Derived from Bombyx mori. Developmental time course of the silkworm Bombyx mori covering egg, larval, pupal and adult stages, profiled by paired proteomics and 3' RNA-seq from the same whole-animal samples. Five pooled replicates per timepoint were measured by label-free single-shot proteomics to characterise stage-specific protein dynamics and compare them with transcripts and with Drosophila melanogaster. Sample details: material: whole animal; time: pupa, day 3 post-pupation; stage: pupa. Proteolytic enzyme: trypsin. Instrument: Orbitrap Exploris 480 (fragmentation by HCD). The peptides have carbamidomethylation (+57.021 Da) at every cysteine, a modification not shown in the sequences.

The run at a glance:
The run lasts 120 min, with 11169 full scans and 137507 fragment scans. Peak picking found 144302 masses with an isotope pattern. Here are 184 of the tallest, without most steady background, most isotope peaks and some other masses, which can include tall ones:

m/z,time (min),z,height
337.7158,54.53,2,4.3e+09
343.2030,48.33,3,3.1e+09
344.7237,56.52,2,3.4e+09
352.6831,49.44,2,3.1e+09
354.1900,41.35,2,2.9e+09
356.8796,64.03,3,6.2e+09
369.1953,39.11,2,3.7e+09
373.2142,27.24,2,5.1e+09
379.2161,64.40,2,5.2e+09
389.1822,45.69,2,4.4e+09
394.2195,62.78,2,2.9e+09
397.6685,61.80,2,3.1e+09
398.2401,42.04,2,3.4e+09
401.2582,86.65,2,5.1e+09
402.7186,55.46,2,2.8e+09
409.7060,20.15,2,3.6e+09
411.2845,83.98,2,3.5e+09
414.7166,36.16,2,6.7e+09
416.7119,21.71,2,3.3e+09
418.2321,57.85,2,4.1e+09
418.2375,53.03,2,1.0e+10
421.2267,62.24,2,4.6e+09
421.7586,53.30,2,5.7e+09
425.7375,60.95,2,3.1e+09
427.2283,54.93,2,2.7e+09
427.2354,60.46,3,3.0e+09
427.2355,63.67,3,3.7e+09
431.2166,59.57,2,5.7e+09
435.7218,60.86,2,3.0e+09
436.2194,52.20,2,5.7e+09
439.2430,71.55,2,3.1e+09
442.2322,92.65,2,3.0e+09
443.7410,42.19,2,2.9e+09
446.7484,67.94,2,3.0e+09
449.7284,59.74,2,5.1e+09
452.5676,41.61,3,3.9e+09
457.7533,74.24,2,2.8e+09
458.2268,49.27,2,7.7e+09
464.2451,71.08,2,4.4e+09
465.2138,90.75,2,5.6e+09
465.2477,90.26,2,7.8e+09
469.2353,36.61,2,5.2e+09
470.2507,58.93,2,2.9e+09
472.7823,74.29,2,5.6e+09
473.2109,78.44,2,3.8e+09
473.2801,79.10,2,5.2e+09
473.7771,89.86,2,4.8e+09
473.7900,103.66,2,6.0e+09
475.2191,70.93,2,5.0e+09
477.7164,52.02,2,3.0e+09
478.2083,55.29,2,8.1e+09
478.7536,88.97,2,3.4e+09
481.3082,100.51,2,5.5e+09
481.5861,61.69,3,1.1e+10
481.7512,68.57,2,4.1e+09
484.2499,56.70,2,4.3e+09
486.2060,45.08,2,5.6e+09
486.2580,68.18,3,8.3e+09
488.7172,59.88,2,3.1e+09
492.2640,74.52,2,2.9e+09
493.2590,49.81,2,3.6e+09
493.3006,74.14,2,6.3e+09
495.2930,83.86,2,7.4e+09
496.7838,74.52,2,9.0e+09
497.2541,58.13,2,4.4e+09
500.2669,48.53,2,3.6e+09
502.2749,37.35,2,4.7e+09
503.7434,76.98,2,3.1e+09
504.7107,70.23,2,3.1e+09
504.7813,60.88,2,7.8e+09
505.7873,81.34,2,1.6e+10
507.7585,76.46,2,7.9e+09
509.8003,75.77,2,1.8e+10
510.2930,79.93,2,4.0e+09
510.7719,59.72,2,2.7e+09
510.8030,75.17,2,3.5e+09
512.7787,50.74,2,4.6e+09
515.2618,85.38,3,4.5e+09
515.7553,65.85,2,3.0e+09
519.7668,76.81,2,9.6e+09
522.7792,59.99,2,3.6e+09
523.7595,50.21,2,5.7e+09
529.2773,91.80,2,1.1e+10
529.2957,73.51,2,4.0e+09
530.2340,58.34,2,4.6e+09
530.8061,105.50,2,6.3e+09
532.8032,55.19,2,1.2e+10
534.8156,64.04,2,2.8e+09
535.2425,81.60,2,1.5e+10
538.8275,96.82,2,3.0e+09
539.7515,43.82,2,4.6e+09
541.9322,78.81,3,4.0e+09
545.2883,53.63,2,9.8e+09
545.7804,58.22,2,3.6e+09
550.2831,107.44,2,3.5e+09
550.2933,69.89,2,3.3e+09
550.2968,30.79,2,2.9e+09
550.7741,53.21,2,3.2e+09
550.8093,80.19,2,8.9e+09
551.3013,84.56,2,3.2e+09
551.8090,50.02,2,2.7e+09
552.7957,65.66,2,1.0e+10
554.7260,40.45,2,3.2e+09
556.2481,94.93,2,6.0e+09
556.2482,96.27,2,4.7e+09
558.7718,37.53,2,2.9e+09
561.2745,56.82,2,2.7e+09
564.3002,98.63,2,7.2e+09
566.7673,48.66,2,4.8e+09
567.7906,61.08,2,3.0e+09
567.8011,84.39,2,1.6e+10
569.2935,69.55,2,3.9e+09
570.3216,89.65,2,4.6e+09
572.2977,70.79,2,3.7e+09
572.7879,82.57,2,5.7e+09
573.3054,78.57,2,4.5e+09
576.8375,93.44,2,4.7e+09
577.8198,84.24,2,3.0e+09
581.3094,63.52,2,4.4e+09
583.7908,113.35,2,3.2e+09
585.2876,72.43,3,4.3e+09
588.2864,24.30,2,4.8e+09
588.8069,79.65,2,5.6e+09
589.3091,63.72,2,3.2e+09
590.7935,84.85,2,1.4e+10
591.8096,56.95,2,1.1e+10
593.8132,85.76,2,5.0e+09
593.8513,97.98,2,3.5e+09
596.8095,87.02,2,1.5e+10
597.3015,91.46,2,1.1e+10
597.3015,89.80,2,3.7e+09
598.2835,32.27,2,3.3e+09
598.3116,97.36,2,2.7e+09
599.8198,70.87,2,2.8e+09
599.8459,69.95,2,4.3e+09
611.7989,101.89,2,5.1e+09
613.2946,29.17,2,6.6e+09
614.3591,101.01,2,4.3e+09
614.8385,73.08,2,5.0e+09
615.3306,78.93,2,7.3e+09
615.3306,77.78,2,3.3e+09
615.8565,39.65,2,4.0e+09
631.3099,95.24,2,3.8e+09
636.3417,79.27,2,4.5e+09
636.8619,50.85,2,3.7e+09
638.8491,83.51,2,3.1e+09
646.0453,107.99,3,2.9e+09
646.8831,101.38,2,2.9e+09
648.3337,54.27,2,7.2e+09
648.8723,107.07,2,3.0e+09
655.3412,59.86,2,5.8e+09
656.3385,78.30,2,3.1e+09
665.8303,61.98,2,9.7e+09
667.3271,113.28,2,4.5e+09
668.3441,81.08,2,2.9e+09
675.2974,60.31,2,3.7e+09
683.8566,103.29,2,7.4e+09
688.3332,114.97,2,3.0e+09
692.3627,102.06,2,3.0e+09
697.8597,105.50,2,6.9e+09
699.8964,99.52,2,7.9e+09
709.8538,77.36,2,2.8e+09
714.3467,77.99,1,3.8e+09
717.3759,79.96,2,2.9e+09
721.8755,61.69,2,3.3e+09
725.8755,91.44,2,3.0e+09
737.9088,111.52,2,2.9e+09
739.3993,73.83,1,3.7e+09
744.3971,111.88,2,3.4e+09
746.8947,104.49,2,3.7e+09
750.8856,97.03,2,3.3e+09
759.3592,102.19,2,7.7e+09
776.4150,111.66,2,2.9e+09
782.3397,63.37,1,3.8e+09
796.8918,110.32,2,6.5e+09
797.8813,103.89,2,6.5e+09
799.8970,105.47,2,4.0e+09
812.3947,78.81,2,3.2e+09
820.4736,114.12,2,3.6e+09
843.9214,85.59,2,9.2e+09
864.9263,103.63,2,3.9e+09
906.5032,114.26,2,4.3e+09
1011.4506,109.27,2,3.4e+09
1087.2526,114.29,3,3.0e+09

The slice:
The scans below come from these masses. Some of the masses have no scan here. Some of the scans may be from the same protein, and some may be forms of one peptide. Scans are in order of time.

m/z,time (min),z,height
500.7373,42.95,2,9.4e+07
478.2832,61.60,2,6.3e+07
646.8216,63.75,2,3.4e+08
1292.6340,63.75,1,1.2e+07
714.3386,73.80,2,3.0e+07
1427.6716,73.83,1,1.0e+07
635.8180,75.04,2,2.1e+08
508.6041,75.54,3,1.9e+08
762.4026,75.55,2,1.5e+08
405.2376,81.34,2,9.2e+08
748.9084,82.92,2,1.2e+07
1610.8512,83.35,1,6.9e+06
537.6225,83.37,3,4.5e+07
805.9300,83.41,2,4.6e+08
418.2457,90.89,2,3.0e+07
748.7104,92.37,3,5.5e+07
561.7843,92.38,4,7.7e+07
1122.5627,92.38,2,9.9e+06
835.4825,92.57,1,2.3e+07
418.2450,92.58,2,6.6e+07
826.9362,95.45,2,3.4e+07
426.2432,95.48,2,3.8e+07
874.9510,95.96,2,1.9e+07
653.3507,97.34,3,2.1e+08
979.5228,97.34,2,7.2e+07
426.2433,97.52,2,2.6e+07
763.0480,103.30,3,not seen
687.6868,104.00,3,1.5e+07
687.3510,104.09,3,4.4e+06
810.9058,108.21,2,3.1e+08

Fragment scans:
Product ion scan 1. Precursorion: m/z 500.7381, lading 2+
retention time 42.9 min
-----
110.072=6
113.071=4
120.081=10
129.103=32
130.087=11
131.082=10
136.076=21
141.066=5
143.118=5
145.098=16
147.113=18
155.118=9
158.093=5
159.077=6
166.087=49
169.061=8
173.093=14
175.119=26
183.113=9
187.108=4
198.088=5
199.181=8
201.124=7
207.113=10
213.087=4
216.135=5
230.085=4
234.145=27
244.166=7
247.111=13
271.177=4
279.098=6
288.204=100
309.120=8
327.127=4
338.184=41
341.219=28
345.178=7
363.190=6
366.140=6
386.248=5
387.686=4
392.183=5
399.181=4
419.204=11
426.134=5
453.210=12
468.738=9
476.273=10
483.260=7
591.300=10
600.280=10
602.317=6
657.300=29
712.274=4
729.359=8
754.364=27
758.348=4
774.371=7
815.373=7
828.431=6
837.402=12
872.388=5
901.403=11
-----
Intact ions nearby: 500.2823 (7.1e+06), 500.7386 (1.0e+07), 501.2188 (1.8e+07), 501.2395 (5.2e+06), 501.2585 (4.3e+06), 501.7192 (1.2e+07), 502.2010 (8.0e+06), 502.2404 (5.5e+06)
Leading candidate: VM(ox)YDLESK (confidence 99%)
From: Serine hydroxymethyltransferase (692975, Q2F5L3)
Marked peaks: 129.103 (y1-H2O), 130.087 (y1-NH3), 136.076 (immonium Y), 147.113 (y1), 183.113 (b2-CH4SO), 216.135 (y2-H2O), 234.145 (y2), 247.111 (b2), 345.178 (y3-H2O), 363.190 (y3), 392.183 (int(YDL)), 426.134 (int(M(ox)YD)), 468.738 (p-CH4SO 2+), 476.273 (y4), 591.300 (y5), 754.364 (y6), 837.402 (y7-CH4SO), 901.403 (y7)
Probable second peptide in the scan: EGGTGFDYR/2 at m/z 501.22, with 175.119 (y1), 338.184 (y2), 453.210 (y3), 600.280 (y4), 657.300 (y5), 758.348 (y6), 815.373 (y7), 872.388 (y8)

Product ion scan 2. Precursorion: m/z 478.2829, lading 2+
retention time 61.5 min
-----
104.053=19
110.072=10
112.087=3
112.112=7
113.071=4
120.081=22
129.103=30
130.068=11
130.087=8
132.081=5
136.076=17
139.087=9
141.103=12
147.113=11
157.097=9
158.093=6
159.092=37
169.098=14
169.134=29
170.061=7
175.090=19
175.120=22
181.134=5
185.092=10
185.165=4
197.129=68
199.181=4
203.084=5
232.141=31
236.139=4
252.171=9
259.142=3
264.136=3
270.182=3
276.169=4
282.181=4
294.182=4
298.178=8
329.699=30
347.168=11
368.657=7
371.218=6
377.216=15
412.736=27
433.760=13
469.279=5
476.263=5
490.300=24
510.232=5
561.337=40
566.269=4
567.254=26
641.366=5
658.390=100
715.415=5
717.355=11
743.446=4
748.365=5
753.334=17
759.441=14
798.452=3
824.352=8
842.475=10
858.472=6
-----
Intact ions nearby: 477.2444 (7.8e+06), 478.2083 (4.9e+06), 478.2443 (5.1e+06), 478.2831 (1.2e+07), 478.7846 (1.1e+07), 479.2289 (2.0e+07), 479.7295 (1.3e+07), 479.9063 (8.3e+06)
Leading candidate: (+26)-LGTPALTTR (confidence 80%)
From: Serine hydroxymethyltransferase (692975, Q2F5L3), if the peptide is right
Marked peaks: 112.087 (immonium R-NH3), 112.112 (a1), 141.103 (int(PA-CO)), 158.093 (y1-NH3), 169.098 (int(PA)), 169.134 (a2), 175.120 (y1), 197.129 (b2), 259.142 (y2-NH3), 270.182 (a3), 276.169 (y2), 282.181 (int(PAL)), 298.178 (b3), 329.699 (y6 2+), 371.218 (y7-H2O 2+), 377.216 (y3), 469.279 (p-H2O 2+), 490.300 (y4), 561.337 (y5), 641.366 (y6-NH3), 658.390 (y6), 759.441 (y7), 798.452 (y8-H2O)

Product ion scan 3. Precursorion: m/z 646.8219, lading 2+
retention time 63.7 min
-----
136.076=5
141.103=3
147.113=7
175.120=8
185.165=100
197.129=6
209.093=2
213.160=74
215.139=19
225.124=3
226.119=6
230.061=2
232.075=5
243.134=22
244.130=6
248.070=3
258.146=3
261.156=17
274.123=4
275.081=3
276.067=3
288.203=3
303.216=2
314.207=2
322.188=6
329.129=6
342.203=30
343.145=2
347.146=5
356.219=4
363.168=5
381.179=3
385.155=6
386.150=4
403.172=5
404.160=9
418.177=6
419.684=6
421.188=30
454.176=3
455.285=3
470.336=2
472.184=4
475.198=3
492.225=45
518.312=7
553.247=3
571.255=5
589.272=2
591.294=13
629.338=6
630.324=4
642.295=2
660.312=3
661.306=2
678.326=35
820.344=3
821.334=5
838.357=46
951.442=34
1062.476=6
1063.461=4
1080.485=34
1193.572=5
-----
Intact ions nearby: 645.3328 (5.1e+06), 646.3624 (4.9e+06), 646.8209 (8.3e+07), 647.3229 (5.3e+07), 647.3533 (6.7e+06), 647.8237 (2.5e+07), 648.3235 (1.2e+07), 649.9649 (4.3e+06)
Leading candidate: VLELCSVACNK (confidence 99%)
From: Serine hydroxymethyltransferase (692975, Q2F5L3)
Marked peaks: 147.113 (y1), 185.165 (a2), 213.160 (b2), 215.139 (int(LE-CO)), 225.124 (int(LE-H2O)), 230.061 (int(CS-H2O)), 232.075 (int(AC)), 243.134 (int(LE)), 244.130 (y2-NH3), 248.070 (int(CS)), 258.146 (int(SVA)), 261.156 (y2), 274.123 (int(LC)), 275.081 (int(CN)), 314.207 (a3), 342.203 (b3), 356.219 (int(LEL)), 404.160 (y3-NH3), 418.177 (int(CSVA)), 419.684 (y7 2+), 421.188 (y3), 455.285 (b4), 475.198 (y4-NH3), 492.225 (y4), 591.294 (y5), 660.312 (y6-H2O), 678.326 (y6), 820.344 (y7-H2O), 821.334 (y7-NH3), 838.357 (y7), 951.442 (y8), 1062.476 (y9-H2O), 1063.461 (y9-NH3), 1080.485 (y9), 1193.572 (y10)

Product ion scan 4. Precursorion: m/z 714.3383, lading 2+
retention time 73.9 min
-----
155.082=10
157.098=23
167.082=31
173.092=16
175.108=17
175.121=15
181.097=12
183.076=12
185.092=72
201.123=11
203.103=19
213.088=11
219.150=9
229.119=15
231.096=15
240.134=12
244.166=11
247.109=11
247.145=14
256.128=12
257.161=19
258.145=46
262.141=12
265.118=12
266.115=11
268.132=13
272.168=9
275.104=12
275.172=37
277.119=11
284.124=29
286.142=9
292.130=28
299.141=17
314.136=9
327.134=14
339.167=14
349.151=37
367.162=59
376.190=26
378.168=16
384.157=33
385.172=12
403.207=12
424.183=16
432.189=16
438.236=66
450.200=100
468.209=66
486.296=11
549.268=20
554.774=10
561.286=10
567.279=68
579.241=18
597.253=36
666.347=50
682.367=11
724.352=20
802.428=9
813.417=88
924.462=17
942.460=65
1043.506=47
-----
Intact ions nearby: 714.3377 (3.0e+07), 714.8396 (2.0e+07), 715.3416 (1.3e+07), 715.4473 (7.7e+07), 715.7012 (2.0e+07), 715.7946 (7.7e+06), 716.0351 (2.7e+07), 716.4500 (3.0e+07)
Leading candidate: (pyro)-QATTTEFVEYQK (confidence 99%)
From: Serine hydroxymethyltransferase (692975, Q2F5L3)
Marked peaks: 155.082 (a2), 173.092 (int(AT)), 175.108 (int(TT-CO)), 183.076 (b2), 185.092 (int(TT-H2O)), 201.123 (int(VE-CO)), 203.103 (int(TT)), 213.088 (int(TE-H2O)), 219.150 (int(FV-CO)), 229.119 (int(VE)), 231.096 (int(TE)), 247.145 (int(FV)), 256.128 (a3), 257.161 (y2-H2O), 258.145 (y2-NH3), 266.115 (b3-H2O), 275.172 (y2), 277.119 (int(EF)), 284.124 (b3), 292.130 (int(YQ)), 367.162 (b4-H2O), 376.190 (int(EFV)), 378.168 (int(TEF)), 385.172 (b4), 438.236 (y3), 468.209 (b5-H2O), 549.268 (y4-H2O), 567.279 (y4), 597.253 (b6-H2O), 666.347 (y5), 813.417 (y6), 942.460 (y7), 1043.506 (y8)

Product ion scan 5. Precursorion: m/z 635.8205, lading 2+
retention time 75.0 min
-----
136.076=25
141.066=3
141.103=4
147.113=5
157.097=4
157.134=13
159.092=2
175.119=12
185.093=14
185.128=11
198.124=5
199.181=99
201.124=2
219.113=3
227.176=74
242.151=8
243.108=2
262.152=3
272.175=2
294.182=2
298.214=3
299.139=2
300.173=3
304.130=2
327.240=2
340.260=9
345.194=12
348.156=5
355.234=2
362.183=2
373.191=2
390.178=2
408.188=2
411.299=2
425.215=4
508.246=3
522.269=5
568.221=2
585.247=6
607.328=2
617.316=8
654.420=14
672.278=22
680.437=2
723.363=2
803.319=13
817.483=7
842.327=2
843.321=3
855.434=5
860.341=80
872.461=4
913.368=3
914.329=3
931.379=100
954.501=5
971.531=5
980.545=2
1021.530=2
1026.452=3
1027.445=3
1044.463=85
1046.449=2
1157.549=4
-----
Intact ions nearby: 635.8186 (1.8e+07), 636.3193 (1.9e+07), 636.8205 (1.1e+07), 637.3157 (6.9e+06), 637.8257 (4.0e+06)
Leading candidate: LIIAGMSCYSR (confidence 99%)
From: Serine hydroxymethyltransferase (692975, Q2F5L3)
Marked peaks: 136.076 (immonium Y), 157.134 (int(IA-CO)), 175.119 (y1), 185.128 (int(IA)), 199.181 (a2), 227.176 (b2), 242.151 (int(IAG)), 262.152 (y2), 298.214 (int(IIA)), 340.260 (b3), 355.234 (int(IIAG)), 373.191 (int(IAGM)), 408.188 (y3-NH3), 411.299 (b4), 425.215 (y3), 568.221 (y4-NH3), 585.247 (y4), 672.278 (y5), 803.319 (y6), 842.327 (y7-H2O), 843.321 (y7-NH3), 860.341 (y7), 913.368 (y8-H2O), 931.379 (y8), 1026.452 (y9-H2O), 1027.445 (y9-NH3), 1044.463 (y9), 1157.549 (y10)

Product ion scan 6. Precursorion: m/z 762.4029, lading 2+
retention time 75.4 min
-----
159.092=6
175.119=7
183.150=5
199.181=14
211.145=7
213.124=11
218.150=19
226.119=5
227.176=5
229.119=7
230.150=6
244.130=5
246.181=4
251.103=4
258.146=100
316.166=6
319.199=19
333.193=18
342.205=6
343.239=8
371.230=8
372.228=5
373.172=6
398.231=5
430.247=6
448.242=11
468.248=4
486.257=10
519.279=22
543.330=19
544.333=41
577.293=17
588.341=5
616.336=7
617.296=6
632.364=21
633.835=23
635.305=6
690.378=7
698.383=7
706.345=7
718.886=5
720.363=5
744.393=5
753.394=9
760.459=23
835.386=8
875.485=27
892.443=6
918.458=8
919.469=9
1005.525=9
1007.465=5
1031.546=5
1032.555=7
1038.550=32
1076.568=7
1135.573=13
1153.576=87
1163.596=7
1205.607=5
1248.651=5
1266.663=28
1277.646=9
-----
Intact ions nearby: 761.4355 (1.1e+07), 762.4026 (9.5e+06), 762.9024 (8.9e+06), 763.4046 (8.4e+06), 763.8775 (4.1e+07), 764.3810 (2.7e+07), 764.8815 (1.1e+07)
Leading candidate: SGLIDYDKLAETAK (confidence 99%)
From: Serine hydroxymethyltransferase (692975, Q2F5L3)
Marked peaks: 199.181 (int(LI-CO)), 218.150 (y2), 227.176 (int(LI)), 229.119 (int(ID)), 230.150 (a3), 244.130 (int(DK)), 258.146 (b3), 319.199 (y3), 342.205 (int(LID)), 371.230 (b4), 373.172 (int(AETA)), 448.242 (y4), 468.248 (b5-H2O), 486.257 (b5), 519.279 (y5), 577.293 (y10 2+), 632.364 (y6), 633.835 (y11 2+), 690.378 (y12 2+), 718.886 (y13 2+), 753.394 (p-H2O 2+), 760.459 (y7), 875.485 (y8), 892.443 (b8), 1005.525 (b9), 1038.550 (y9), 1076.568 (b10), 1135.573 (y10-H2O), 1153.576 (y10), 1205.607 (b11), 1248.651 (y11-H2O), 1266.663 (y11)

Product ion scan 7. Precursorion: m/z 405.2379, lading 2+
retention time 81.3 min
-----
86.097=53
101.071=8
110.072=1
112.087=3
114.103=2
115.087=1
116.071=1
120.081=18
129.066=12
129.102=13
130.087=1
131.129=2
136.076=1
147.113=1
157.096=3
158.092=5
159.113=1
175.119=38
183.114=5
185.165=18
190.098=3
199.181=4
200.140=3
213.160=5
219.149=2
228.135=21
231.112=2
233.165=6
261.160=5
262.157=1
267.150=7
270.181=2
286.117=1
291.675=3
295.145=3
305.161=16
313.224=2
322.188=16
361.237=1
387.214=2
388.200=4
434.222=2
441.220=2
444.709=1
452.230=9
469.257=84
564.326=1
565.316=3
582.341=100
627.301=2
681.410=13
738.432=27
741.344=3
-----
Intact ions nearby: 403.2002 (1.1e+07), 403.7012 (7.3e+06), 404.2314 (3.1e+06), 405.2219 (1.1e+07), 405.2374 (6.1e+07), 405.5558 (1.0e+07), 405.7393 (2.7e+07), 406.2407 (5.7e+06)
Leading candidate: AGVIFFR (confidence 99%)
From: Serine hydroxymethyltransferase (692975, Q2F5L3)
Marked peaks: 86.097 (immonium L/I), 101.071 (a2), 112.087 (immonium R-NH3), 120.081 (immonium F), 129.066 (b2), 129.102 (int(GV-CO)), 157.096 (int(GV)), 158.092 (y1-NH3), 175.119 (y1), 185.165 (int(VI-CO)), 200.140 (a3), 213.160 (int(VI)), 228.135 (b3), 233.165 (int(IF-CO)), 261.160 (int(IF)), 267.150 (int(FF-CO)), 270.181 (int(GVI)), 291.675 (y4 2+), 295.145 (int(FF)), 305.161 (y2-NH3), 322.188 (y2), 452.230 (y3-NH3), 469.257 (y3), 565.316 (y4-NH3), 582.341 (y4), 681.410 (y5), 738.432 (y6)

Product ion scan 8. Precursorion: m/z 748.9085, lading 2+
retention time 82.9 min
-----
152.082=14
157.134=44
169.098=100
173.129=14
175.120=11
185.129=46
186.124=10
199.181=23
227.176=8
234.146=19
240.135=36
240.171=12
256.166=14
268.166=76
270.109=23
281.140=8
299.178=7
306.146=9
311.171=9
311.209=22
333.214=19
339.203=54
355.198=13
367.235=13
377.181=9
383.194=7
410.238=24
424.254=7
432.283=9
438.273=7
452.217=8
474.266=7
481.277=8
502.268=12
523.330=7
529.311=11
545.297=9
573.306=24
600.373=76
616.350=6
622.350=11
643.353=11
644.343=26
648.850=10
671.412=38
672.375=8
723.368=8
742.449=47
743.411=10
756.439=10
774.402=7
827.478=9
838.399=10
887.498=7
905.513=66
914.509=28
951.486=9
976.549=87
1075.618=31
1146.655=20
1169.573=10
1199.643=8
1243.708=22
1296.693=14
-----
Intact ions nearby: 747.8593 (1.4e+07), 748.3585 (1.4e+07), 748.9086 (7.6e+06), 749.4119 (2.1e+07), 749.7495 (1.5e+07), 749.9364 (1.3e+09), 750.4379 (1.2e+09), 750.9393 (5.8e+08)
Leading candidate: TVPGDISALNPSGIR (confidence 90%)
From: Serine hydroxymethyltransferase (692975, Q2F5L3)
Marked peaks: 173.129 (a2), 175.120 (y1), 355.198 (b4), 452.217 (b5-H2O), 529.311 (y5), 643.353 (y6), 648.850 (y13 2+), 723.368 (b8-H2O), 756.439 (y7), 827.478 (y8), 914.509 (y9), 951.486 (b10-NH3), 1199.643 (y12), 1296.693 (y13)

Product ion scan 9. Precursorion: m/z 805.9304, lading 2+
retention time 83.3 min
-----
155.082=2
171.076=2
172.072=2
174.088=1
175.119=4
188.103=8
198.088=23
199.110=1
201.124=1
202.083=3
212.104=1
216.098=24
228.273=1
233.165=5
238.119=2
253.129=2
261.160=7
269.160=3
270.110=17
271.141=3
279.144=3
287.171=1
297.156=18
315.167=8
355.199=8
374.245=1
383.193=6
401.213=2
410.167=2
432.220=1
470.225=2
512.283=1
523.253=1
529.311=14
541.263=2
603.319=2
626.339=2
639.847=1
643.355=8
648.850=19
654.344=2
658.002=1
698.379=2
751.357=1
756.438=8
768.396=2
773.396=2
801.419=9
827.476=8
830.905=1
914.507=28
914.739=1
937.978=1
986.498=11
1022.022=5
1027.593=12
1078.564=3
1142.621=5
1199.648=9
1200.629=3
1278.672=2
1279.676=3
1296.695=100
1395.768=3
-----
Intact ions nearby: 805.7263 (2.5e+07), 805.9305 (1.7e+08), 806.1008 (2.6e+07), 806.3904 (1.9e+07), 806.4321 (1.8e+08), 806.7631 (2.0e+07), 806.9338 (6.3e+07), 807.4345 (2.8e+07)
Relative to scan 8, the neutral mass is about 114.04 Da heavier. The peaks in common include scan 8's y5, y6, y7, y8, y9, y12, y13 and y13 2+.
Leading candidate: NTVPGDISALNPSGIR (confidence 99%)
From: Serine hydroxymethyltransferase (692975, Q2F5L3)
Marked peaks: 155.082 (int(PG)), 175.119 (y1), 188.103 (a2), 198.088 (b2-H2O), 201.124 (int(TV)), 212.104 (int(NP)), 216.098 (b2), 270.110 (int(PGD)), 287.171 (a3), 297.156 (b3-H2O), 315.167 (b3), 355.199 (int(TVPG)), 383.193 (int(PGDI)), 470.225 (int(PGDIS)), 512.283 (y5-NH3), 529.311 (y5), 541.263 (int(PGDISA)), 639.847 (y13-H2O 2+), 643.355 (y6), 648.850 (y13 2+), 698.379 (y14 2+), 756.438 (y7), 827.476 (y8), 914.507 (y9), 1027.593 (y10), 1142.621 (y11), 1199.648 (y12), 1279.676 (y13-NH3), 1296.695 (y13), 1395.768 (y14)

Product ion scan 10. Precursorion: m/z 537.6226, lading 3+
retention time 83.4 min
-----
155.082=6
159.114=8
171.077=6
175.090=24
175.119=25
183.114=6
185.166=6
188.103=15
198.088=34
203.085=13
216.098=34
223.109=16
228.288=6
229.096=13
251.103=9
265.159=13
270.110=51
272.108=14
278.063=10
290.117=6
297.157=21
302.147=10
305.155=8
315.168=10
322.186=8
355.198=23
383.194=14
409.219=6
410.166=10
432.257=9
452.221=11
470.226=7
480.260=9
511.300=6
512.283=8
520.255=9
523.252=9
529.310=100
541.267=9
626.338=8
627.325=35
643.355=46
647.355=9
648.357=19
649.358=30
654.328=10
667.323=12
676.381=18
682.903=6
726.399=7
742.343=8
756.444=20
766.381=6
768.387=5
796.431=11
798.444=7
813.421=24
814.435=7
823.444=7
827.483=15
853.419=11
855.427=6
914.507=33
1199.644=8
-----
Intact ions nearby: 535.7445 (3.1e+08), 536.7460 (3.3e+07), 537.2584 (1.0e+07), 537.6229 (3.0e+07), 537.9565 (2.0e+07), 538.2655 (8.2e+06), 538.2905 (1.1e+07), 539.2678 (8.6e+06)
The same neutral mass as scan 9, at another charge and at about the same time. Recurring here: scan 9's b3, y1, y5, y6, y7, y8, y9 and y12.
Leading candidate: NTVPGDISALNPSGIR (confidence 99%)
From: Serine hydroxymethyltransferase (692975, Q2F5L3)
Marked peaks: 155.082 (int(PG)), 175.119 (y1), 188.103 (a2), 198.088 (b2-H2O), 216.098 (b2), 265.159 (y5 2+), 270.110 (int(PGD)), 297.157 (b3-H2O), 315.168 (b3), 322.186 (y6 2+), 355.198 (int(TVPG)), 383.194 (int(PGDI)), 432.257 (y4), 452.221 (b5-NH3), 470.226 (int(PGDIS)), 511.300 (y5-H2O), 512.283 (y5-NH3), 529.310 (y5), 541.267 (int(PGDISA)), 626.338 (y6-NH3), 643.355 (y6), 756.444 (y7), 766.381 (b8-H2O), 827.483 (y8), 855.427 (b9), 914.507 (y9), 1199.644 (y12)

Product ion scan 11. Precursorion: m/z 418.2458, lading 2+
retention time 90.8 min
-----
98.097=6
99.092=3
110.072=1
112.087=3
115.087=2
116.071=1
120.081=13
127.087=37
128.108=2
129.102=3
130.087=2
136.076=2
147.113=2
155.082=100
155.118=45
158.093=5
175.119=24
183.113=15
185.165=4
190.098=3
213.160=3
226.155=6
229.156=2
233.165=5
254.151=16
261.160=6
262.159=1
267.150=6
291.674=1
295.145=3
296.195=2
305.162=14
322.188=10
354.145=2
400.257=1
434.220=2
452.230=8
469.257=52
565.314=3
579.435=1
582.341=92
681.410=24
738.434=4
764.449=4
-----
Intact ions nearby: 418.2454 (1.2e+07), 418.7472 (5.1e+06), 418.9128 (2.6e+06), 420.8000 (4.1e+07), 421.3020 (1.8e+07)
Against scan 7, the neutral mass is about 26.02 Da heavier. Shared peaks include that scan's y1, y2, y3, y4, y4 2+, y5 and y6. Moved by the same mass: scan 7's b2 to 155.082, b3 to 254.151.
Leading candidate: (+26)-AGVIFFR (confidence 85%)
From: Serine hydroxymethyltransferase (692975, Q2F5L3)
Marked peaks: 112.087 (immonium R-NH3), 120.081 (immonium F), 127.087 (a2), 155.082 (b2), 158.093 (y1-NH3), 175.119 (y1), 185.165 (int(VI-CO)), 213.160 (int(VI)), 226.155 (a3), 233.165 (int(IF-CO)), 254.151 (b3), 261.160 (int(IF)), 267.150 (int(FF-CO)), 291.674 (y4 2+), 295.145 (int(FF)), 305.162 (y2-NH3), 322.188 (y2), 452.230 (y3-NH3), 469.257 (y3), 565.314 (y4-NH3), 582.341 (y4), 681.410 (y5), 738.434 (y6)

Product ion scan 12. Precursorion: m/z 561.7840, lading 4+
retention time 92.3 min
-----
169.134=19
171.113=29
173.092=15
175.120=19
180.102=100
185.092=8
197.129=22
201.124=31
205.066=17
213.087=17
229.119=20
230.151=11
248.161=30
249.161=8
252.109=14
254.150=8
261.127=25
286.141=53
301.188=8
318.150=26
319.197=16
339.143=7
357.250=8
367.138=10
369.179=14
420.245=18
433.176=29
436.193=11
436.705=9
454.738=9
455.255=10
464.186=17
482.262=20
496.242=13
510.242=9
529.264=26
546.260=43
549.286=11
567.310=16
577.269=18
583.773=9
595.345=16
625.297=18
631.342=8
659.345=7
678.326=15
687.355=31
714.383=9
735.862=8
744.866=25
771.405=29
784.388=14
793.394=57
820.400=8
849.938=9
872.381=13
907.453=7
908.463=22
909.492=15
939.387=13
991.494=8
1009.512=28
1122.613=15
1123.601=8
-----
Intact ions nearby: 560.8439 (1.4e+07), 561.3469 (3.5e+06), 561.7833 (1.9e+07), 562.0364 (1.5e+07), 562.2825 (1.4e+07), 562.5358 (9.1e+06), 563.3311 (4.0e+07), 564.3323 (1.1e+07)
Leading candidate: IM(ox)GLDLPDGGHLTHGFFTATK (confidence 99%)
From: Serine hydroxymethyltransferase (692975, Q2F5L3)
Marked peaks: 171.113 (int(GL)), 173.092 (int(TA)), 185.092 (int(PD-CO)), 197.129 (b2-CH4SO), 201.124 (int(LD-CO)), 205.066 (int(M(ox)G)), 213.087 (int(PD)), 229.119 (int(LD)), 230.151 (y2-H2O), 248.161 (y2), 252.109 (int(GGH)), 254.150 (b3-CH4SO), 261.127 (b2), 286.141 (int(GLD)), 301.188 (y3-H2O), 318.150 (b3), 319.197 (y3), 367.138 (int(DGGH)), 420.245 (y4), 433.176 (int(M(ox)GLD)), 454.738 (y8 2+), 464.186 (int(PDGGH)), 482.262 (b5-CH4SO), 529.264 (y15 3+), 546.260 (b5), 567.310 (y5), 595.345 (b6-CH4SO), 659.345 (b6), 687.355 (y13 2+), 714.383 (y6), 735.862 (y14-H2O 2+), 744.866 (y14 2+), 771.405 (y7), 784.388 (y15-H2O 2+), 793.394 (y15 2+), 849.938 (y16 2+), 907.453 (y17 2+), 908.463 (y8), 991.494 (y9-H2O), 1009.512 (y9)

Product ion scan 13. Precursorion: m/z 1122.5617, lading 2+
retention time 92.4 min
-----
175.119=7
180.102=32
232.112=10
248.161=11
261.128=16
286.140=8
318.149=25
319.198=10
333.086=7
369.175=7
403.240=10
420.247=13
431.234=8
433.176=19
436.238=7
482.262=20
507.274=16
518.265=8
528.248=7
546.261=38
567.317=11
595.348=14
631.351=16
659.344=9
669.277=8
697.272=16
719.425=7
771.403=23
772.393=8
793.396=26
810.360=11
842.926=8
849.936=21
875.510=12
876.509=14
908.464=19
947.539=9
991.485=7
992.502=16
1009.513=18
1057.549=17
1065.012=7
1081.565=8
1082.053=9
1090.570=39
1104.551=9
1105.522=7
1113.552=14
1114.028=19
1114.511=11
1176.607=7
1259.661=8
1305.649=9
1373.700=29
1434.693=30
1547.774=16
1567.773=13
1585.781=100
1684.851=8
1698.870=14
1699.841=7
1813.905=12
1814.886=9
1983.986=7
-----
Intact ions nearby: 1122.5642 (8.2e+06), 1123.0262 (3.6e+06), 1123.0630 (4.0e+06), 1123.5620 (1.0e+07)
Same neutral mass as scan 12, in a different charge state and at about the same time. The peaks in common include scan 12's y3, y4, y5, y7, y8, y9, y15 2+ and y16 2+.
Leading candidate: IM(ox)GLDLPDGGHLTHGFFTATK (confidence 99%)
From: Serine hydroxymethyltransferase (692975, Q2F5L3)
Marked peaks: 248.161 (y2), 261.128 (b2), 286.140 (int(GLD)), 318.149 (b3), 319.198 (y3), 403.240 (a4), 420.247 (y4), 431.234 (b4), 433.176 (int(M(ox)GLD)), 482.262 (b5-CH4SO), 518.265 (a5), 528.248 (b5-H2O), 546.261 (b5), 567.317 (y5), 595.348 (b6-CH4SO), 631.351 (a6), 659.344 (b6), 771.403 (y7), 793.396 (y15 2+), 849.936 (y16 2+), 908.464 (y8), 992.502 (y19 2+), 1009.513 (y9), 1090.570 (p-CH4SO 2+), 1113.552 (p-H2O 2+), 1259.661 (y11), 1373.700 (y13), 1567.773 (y15-H2O), 1585.781 (y15), 1698.870 (y16), 1813.905 (y17), 1983.986 (y19)

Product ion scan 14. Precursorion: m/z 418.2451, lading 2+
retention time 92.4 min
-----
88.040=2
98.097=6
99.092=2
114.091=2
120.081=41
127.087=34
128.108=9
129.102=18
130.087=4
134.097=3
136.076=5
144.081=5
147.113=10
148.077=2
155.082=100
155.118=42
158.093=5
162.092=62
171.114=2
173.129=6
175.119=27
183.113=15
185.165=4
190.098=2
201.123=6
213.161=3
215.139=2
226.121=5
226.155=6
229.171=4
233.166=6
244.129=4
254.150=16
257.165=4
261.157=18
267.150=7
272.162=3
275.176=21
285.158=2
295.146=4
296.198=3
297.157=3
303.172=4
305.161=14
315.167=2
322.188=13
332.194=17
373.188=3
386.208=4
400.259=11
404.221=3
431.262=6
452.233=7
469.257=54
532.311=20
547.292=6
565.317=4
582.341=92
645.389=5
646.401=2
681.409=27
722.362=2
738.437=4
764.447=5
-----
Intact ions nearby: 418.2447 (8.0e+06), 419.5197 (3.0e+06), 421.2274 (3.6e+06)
The same precursor as scan 11, but 2 min later. Recurring here: scan 11's b2, b3, y1, y2, y3, y4, y5 and y6.
Leading candidate: (+26)-AGVIFFR (confidence 85%)
From: Serine hydroxymethyltransferase (692975, Q2F5L3)
Marked peaks: 120.081 (immonium F), 127.087 (a2), 155.082 (b2), 158.093 (y1-NH3), 175.119 (y1), 185.165 (int(VI-CO)), 213.161 (int(VI)), 226.155 (a3), 254.150 (b3), 267.150 (int(FF-CO)), 295.146 (int(FF)), 305.161 (y2-NH3), 322.188 (y2), 452.233 (y3-NH3), 469.257 (y3), 565.317 (y4-NH3), 582.341 (y4), 681.409 (y5), 738.437 (y6)

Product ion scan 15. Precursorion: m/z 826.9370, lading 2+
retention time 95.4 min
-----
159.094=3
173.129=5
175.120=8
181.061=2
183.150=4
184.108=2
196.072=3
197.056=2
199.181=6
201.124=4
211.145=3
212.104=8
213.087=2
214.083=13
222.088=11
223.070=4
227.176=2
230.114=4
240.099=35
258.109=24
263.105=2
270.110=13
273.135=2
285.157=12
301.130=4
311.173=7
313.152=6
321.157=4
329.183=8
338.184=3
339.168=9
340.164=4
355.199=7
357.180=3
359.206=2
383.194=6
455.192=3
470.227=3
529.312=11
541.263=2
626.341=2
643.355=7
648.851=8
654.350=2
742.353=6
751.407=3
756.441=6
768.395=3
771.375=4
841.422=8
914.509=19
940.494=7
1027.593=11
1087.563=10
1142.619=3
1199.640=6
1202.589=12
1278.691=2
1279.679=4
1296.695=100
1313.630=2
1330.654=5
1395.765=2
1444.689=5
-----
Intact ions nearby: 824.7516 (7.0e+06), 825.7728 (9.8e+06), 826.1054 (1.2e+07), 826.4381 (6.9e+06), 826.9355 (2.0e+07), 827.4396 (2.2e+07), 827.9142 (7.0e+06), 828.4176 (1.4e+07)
Relative to scan 9, this peptide measures about 42.01 Da heavier. Shared peaks include that scan's y7, y9, y10, y11, y12, y13, y13 2+ and y14. Shifted by that mass: that scan's b2 to 258.109, b3 to 357.180.
Leading candidate: (ac)-NTVPGDISALNPSGIR (confidence 85%)
From: Serine hydroxymethyltransferase (692975, Q2F5L3)
Marked peaks: 173.129 (int(TV-CO)), 175.120 (y1), 184.108 (int(NP-CO)), 201.124 (int(TV)), 212.104 (int(NP)), 230.114 (a2), 240.099 (b2-H2O), 258.109 (b2), 270.110 (int(PGD)), 329.183 (a3), 339.168 (b3-H2O), 355.199 (int(TVPG)), 357.180 (b3), 383.194 (int(PGDI)), 470.227 (int(PGDIS)), 529.312 (y5), 541.263 (int(PGDISA)), 643.355 (y6), 648.851 (y13 2+), 756.441 (y7), 914.509 (y9), 1027.593 (y10), 1142.619 (y11), 1199.640 (y12), 1278.691 (y13-H2O), 1279.679 (y13-NH3), 1296.695 (y13), 1395.765 (y14)

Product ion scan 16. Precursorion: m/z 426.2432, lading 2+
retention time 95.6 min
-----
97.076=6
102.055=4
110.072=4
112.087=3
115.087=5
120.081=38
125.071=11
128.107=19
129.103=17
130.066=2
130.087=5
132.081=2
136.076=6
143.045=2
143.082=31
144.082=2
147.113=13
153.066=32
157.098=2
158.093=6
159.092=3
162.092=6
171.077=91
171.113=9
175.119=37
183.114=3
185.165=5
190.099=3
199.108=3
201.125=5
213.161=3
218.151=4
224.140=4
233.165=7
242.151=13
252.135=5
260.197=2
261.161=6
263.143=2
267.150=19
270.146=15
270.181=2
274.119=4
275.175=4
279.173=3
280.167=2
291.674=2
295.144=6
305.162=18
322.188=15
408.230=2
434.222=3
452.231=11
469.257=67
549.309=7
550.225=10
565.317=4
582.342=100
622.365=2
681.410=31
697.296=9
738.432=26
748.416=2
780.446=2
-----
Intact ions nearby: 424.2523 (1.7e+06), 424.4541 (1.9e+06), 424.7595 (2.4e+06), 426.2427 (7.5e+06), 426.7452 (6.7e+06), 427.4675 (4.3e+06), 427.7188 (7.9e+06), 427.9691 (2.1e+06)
Compared with scan 7, the neutral mass is about 42.01 Da heavier. The peaks in common include that scan's y1, y2, y3, y4, y4 2+, y5 and y6. Shifted by that mass: scan 7's b2 to 171.077, b3 to 270.146.
Leading candidate: (ac)-AGVIFFR (confidence 85%)
From: Serine hydroxymethyltransferase (692975, Q2F5L3)
Marked peaks: 112.087 (immonium R-NH3), 120.081 (immonium F), 129.103 (int(GV-CO)), 143.082 (a2), 153.066 (b2-H2O), 157.098 (int(GV)), 158.093 (y1-NH3), 171.077 (b2), 175.119 (y1), 185.165 (int(VI-CO)), 213.161 (int(VI)), 233.165 (int(IF-CO)), 242.151 (a3), 252.135 (b3-H2O), 261.161 (int(IF)), 267.150 (int(FF-CO)), 270.146 (b3), 270.181 (int(GVI)), 291.674 (y4 2+), 295.144 (int(FF)), 305.162 (y2-NH3), 322.188 (y2), 408.230 (int(IFF)), 452.231 (y3-NH3), 469.257 (y3), 565.317 (y4-NH3), 582.342 (y4), 681.410 (y5), 738.432 (y6)

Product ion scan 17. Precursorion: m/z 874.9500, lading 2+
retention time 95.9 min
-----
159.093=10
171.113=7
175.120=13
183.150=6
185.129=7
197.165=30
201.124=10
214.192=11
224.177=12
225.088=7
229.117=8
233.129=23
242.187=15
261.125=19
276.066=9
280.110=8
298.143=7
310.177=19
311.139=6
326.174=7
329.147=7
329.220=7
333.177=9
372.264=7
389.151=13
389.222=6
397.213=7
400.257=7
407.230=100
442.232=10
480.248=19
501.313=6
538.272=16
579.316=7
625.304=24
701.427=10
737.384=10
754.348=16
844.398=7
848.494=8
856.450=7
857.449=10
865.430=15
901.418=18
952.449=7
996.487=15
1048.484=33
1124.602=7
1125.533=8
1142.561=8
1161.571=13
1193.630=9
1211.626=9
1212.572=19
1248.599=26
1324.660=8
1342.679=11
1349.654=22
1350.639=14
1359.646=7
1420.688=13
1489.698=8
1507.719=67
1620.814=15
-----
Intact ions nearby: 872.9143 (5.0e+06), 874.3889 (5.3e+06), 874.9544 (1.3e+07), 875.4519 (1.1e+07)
Leading candidate: KISATSIFFESMPYK (confidence 99%)
From: Serine hydroxymethyltransferase (692975, Q2F5L3)
Marked peaks: 201.124 (int(IS)), 214.192 (a2), 224.177 (b2-H2O), 233.129 (int(PY-CO)), 242.187 (b2), 261.125 (int(PY)), 310.177 (y2), 329.220 (b3), 372.264 (a4), 389.222 (y3-H2O), 400.257 (b4), 407.230 (y3), 538.272 (y4), 625.304 (y5), 701.427 (b7), 754.348 (y6), 848.494 (b8), 901.418 (y7), 1048.484 (y8), 1124.602 (b10), 1161.571 (y9), 1193.630 (b11-H2O), 1211.626 (b11), 1248.599 (y10), 1324.660 (b12-H2O), 1342.679 (b12), 1349.654 (y11), 1420.688 (y12), 1489.698 (y13-H2O), 1507.719 (y13), 1620.814 (y14)
Probable second peptide in the scan: IDCFSEMQSAVFGEK/2 at m/z 874.39, with 229.117 (b2), 333.177 (y3), 389.151 (b3), 480.248 (y4), 579.316 (y5), 737.384 (y7), 996.487 (y9), 1125.533 (y10)

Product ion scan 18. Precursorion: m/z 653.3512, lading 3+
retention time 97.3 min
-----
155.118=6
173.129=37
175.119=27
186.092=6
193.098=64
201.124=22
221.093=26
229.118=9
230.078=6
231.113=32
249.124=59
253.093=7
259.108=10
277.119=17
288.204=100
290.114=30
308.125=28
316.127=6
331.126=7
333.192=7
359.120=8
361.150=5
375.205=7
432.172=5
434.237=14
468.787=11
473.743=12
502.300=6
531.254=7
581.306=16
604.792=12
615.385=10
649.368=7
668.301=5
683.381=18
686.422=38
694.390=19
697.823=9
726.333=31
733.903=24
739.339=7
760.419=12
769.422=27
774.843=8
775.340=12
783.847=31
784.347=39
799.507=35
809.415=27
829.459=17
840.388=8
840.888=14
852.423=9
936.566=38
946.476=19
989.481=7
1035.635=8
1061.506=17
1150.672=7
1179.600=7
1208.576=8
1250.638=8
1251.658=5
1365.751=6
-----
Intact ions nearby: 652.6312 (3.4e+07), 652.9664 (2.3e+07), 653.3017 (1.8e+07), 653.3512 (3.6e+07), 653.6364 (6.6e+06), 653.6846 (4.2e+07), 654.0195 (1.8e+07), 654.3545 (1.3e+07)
Leading candidate: GYSIATGGTDVHLALVDLR (confidence 99%)
From: Serine hydroxymethyltransferase (692975, Q2F5L3)
Marked peaks: 173.129 (int(SI-CO)), 175.119 (y1), 193.098 (a2), 201.124 (int(SI)), 221.093 (b2), 229.118 (int(DL)), 288.204 (y2), 290.114 (b3-H2O), 308.125 (b3), 331.126 (int(GGTD)), 468.787 (y8 2+), 502.300 (y4), 615.385 (y5), 683.381 (y13 2+), 686.422 (y6), 733.903 (y14 2+), 760.419 (y15-H2O 2+), 769.422 (y15 2+), 799.507 (y7), 936.566 (y8), 1035.635 (y9), 1150.672 (y10), 1365.751 (y13)
Probable second peptide in the scan: EFLDGGEFDHDLFTSAR/3 at m/z 652.63, with 277.119 (b2), 333.192 (y3), 434.237 (y4), 581.306 (y5), 694.390 (y6), 809.415 (y7), 946.476 (y8), 1061.506 (y9), 1208.576 (y10)

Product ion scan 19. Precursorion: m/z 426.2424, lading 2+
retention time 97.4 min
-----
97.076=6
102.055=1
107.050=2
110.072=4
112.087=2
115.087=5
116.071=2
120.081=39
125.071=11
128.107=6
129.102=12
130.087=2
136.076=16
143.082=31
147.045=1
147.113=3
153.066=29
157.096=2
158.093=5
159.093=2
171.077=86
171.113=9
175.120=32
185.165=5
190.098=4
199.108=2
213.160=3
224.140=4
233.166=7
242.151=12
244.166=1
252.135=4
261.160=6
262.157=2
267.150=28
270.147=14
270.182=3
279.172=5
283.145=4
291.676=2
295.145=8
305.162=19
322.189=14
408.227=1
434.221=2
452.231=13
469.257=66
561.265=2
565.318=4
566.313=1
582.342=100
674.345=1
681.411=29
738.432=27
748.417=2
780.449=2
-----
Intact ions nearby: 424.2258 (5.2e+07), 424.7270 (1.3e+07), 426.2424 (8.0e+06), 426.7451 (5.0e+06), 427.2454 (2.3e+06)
The same precursor as scan 16, but 2 min later. Recurring here: that scan's b3, y1, y2, y3, y4, y4 2+, y5 and y6.
Leading candidate: (ac)-AGVIFFR (confidence 85%)
From: Serine hydroxymethyltransferase (692975, Q2F5L3)
Marked peaks: 112.087 (immonium R-NH3), 120.081 (immonium F), 129.102 (int(GV-CO)), 143.082 (a2), 153.066 (b2-H2O), 157.096 (int(GV)), 158.093 (y1-NH3), 171.077 (b2), 175.120 (y1), 185.165 (int(VI-CO)), 213.160 (int(VI)), 233.166 (int(IF-CO)), 242.151 (a3), 252.135 (b3-H2O), 261.160 (int(IF)), 267.150 (int(FF-CO)), 270.147 (b3), 270.182 (int(GVI)), 291.676 (y4 2+), 295.145 (int(FF)), 305.162 (y2-NH3), 322.189 (y2), 408.227 (int(IFF)), 452.231 (y3-NH3), 469.257 (y3), 565.318 (y4-NH3), 582.342 (y4), 681.411 (y5), 738.432 (y6)

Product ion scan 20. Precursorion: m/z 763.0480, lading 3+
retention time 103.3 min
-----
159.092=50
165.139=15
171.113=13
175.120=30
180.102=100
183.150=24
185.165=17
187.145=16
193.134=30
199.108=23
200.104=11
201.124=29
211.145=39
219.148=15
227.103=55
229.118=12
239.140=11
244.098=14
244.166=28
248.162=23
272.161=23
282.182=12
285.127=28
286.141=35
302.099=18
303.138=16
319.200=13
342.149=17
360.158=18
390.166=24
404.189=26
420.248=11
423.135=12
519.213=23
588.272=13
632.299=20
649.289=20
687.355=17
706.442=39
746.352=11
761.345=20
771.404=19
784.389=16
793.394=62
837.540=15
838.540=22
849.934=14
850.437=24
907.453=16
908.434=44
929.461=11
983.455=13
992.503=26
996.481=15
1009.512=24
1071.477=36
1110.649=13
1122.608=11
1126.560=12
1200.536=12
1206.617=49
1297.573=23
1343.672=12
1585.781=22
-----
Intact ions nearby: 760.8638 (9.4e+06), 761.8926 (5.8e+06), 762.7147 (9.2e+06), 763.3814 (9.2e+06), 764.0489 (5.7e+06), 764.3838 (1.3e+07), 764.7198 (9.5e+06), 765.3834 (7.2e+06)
Against scan 13, this peptide measures about 43.01 Da heavier. Recurring here: scan 13's y3, y4, y7, y9, y15, y15 2+, y16 2+ and y19 2+.
Leading candidate: (carb)-IM(ox)GLDLPDGGHLTHGFFTATK (confidence 75%)
From: Serine hydroxymethyltransferase (692975, Q2F5L3), if the peptide is right
Marked peaks: 248.162 (y2), 319.200 (y3), 420.248 (y4), 687.355 (y13 2+), 771.404 (y7), 784.389 (y15-H2O 2+), 793.394 (y15 2+), 849.934 (y16 2+), 850.437 (b8-CH4SO), 907.453 (y17 2+), 992.503 (y19 2+), 1009.512 (y9), 1122.608 (y10), 1585.781 (y15)

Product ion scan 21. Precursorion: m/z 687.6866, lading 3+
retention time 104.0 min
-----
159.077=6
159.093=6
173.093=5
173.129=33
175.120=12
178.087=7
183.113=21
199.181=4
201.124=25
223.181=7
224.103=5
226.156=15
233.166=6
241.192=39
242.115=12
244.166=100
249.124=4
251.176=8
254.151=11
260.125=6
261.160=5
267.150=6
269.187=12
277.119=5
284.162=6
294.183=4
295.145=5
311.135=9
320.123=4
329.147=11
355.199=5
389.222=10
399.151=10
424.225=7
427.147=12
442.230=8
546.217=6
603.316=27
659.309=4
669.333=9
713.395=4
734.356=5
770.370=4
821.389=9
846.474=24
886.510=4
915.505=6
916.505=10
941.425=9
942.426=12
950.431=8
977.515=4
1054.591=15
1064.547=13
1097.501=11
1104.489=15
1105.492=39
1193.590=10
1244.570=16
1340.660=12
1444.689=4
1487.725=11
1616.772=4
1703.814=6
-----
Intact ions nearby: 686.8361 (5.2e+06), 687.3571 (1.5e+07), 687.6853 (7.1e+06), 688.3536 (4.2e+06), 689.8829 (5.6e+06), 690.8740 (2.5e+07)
Leading candidate: ISATSIFFESMPYKVDPK isolated at M+1 (confidence 90%)
From: Serine hydroxymethyltransferase (692975, Q2F5L3)
Marked peaks: 173.129 (a2), 183.113 (b2-H2O), 201.124 (b2), 226.156 (y2-H2O), 242.115 (int(SAT-H2O)), 244.166 (y2), 254.151 (b3-H2O), 260.125 (int(SAT)), 355.199 (b4-H2O), 389.222 (int(PYK)), 442.230 (b5-H2O), 603.316 (int(PYKVD)), 846.474 (y7), 977.515 (y8), 1064.547 (y9), 1193.590 (y10), 1340.660 (y11), 1487.725 (y12)

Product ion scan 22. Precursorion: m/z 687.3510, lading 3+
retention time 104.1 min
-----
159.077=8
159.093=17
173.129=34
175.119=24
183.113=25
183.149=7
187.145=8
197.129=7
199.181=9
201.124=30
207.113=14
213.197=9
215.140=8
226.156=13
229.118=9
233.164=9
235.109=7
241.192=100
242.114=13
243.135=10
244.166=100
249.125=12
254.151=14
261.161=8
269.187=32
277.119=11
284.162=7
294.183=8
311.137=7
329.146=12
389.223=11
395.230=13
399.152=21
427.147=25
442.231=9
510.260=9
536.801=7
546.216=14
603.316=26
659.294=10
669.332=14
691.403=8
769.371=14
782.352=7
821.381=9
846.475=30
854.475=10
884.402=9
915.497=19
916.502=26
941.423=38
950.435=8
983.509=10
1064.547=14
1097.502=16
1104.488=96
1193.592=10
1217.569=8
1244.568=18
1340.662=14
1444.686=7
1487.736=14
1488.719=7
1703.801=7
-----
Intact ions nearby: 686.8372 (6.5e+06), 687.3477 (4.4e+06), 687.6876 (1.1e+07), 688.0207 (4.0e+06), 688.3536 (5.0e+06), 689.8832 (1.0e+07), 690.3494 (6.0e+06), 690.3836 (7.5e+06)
Leading candidate: ISATSIFFESMPYKVDPK (confidence 90%)
From: Serine hydroxymethyltransferase (692975, Q2F5L3)
Marked peaks: 173.129 (a2), 183.113 (b2-H2O), 201.124 (b2), 226.156 (y2-H2O), 244.166 (y2), 254.151 (b3-H2O), 442.231 (b5-H2O), 603.316 (int(PYKVD)), 846.475 (y7), 1064.547 (y9), 1193.592 (y10), 1340.662 (y11), 1487.736 (y12)

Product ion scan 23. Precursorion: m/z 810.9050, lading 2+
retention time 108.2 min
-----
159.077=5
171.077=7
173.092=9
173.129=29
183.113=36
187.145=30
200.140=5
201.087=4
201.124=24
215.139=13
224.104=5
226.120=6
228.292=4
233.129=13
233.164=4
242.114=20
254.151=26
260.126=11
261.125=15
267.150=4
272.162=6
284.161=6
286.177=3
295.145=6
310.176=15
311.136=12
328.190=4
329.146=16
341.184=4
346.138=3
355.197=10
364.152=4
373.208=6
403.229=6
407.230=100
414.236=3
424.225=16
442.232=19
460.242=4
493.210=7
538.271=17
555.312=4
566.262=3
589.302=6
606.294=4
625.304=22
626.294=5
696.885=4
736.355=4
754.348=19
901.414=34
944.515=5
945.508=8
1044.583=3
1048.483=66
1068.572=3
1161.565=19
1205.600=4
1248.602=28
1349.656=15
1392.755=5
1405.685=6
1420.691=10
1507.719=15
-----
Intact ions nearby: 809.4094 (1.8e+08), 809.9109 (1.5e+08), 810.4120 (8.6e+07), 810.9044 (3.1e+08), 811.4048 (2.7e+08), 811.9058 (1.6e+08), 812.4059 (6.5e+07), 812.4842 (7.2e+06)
Against scan 17, the neutral mass is about 128.09 Da lighter. Recurring here: that scan's y6, y7, y8, y9, y10, y11, y12 and y13. Shifted by that mass: that scan's b3 to 201.124 (b2 here), b4 to 272.162 (b3 here).
Leading candidate: ISATSIFFESMPYK (confidence 99%)
From: Serine hydroxymethyltransferase (692975, Q2F5L3)
Marked peaks: 159.077 (int(SA)), 173.092 (int(AT)), 173.129 (a2), 183.113 (b2-H2O), 201.124 (b2), 233.129 (int(PY-CO)), 242.114 (int(SAT-H2O)), 254.151 (b3-H2O), 260.126 (int(SAT)), 261.125 (int(PY)), 267.150 (int(FF-CO)), 272.162 (b3), 295.145 (int(FF)), 310.176 (y2), 346.138 (int(FES-H2O)), 355.197 (b4-H2O), 364.152 (int(FES)), 373.208 (b4), 407.230 (y3), 442.232 (b5-H2O), 460.242 (b5), 538.271 (y4), 555.312 (b6-H2O), 625.304 (y5), 754.348 (y6), 901.414 (y7), 1048.483 (y8), 1161.565 (y9), 1248.602 (y10), 1349.656 (y11), 1420.691 (y12), 1507.719 (y13)

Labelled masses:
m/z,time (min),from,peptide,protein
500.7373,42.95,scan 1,VM(ox)YDLESK,Serine hydroxymethyltransferase (Q2F5L3)
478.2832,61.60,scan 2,(+26)-LGTPALTTR (uncertain),"Serine hydroxymethyltransferase (Q2F5L3), if the peptide is right"
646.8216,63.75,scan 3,VLELCSVACNK,Serine hydroxymethyltransferase (Q2F5L3)
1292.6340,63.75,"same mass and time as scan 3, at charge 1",VLELCSVACNK,Serine hydroxymethyltransferase (Q2F5L3)
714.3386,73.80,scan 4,(pyro)-QATTTEFVEYQK,Serine hydroxymethyltransferase (Q2F5L3)
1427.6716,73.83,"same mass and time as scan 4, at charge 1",(pyro)-QATTTEFVEYQK,Serine hydroxymethyltransferase (Q2F5L3)
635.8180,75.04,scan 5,LIIAGMSCYSR,Serine hydroxymethyltransferase (Q2F5L3)
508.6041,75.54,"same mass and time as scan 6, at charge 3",SGLIDYDKLAETAK,Serine hydroxymethyltransferase (Q2F5L3)
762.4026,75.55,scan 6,SGLIDYDKLAETAK,Serine hydroxymethyltransferase (Q2F5L3)
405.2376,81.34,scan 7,AGVIFFR,Serine hydroxymethyltransferase (Q2F5L3)
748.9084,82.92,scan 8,TVPGDISALNPSGIR,Serine hydroxymethyltransferase (Q2F5L3)
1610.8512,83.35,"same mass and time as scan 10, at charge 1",NTVPGDISALNPSGIR,Serine hydroxymethyltransferase (Q2F5L3)
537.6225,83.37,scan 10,NTVPGDISALNPSGIR,Serine hydroxymethyltransferase (Q2F5L3)
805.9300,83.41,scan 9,NTVPGDISALNPSGIR,Serine hydroxymethyltransferase (Q2F5L3)
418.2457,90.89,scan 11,(+26)-AGVIFFR,Serine hydroxymethyltransferase (Q2F5L3)
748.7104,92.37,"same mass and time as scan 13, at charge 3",IM(ox)GLDLPDGGHLTHGFFTATK,Serine hydroxymethyltransferase (Q2F5L3)
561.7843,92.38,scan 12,IM(ox)GLDLPDGGHLTHGFFTATK,Serine hydroxymethyltransferase (Q2F5L3)
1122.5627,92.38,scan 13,IM(ox)GLDLPDGGHLTHGFFTATK,Serine hydroxymethyltransferase (Q2F5L3)
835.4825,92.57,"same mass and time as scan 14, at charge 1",(+26)-AGVIFFR,Serine hydroxymethyltransferase (Q2F5L3)
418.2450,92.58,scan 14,(+26)-AGVIFFR,Serine hydroxymethyltransferase (Q2F5L3)
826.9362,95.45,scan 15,(ac)-NTVPGDISALNPSGIR,Serine hydroxymethyltransferase (Q2F5L3)
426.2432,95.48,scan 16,(ac)-AGVIFFR,Serine hydroxymethyltransferase (Q2F5L3)
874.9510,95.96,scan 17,KISATSIFFESMPYK,Serine hydroxymethyltransferase (Q2F5L3)
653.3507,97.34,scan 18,GYSIATGGTDVHLALVDLR,Serine hydroxymethyltransferase (Q2F5L3)
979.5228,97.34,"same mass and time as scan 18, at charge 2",GYSIATGGTDVHLALVDLR,Serine hydroxymethyltransferase (Q2F5L3)
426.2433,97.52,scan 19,(ac)-AGVIFFR,Serine hydroxymethyltransferase (Q2F5L3)
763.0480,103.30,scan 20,(carb)-IM(ox)GLDLPDGGHLTHGFFTATK (uncertain),"Serine hydroxymethyltransferase (Q2F5L3), if the peptide is right"
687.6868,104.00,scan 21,ISATSIFFESMPYKVDPK isolated at M+1,Serine hydroxymethyltransferase (Q2F5L3)
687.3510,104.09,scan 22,ISATSIFFESMPYKVDPK,Serine hydroxymethyltransferase (Q2F5L3)
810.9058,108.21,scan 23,ISATSIFFESMPYK,Serine hydroxymethyltransferase (Q2F5L3)

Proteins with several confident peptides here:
- Scans 1, 3, 4, 5, 6, 7, 8, 9, 10, 11, 12, 13, 14, 15, 16, 17, 18, 19, 21, 22 and 23: 13 peptides of Serine hydroxymethyltransferase (692975, Q2F5L3). These scans cover residues 122-175, 181-191, 248-254, 267-274, 301-312, 329-347 and 359-385 of its 465 residues. Scans 2 and 20 may belong here too.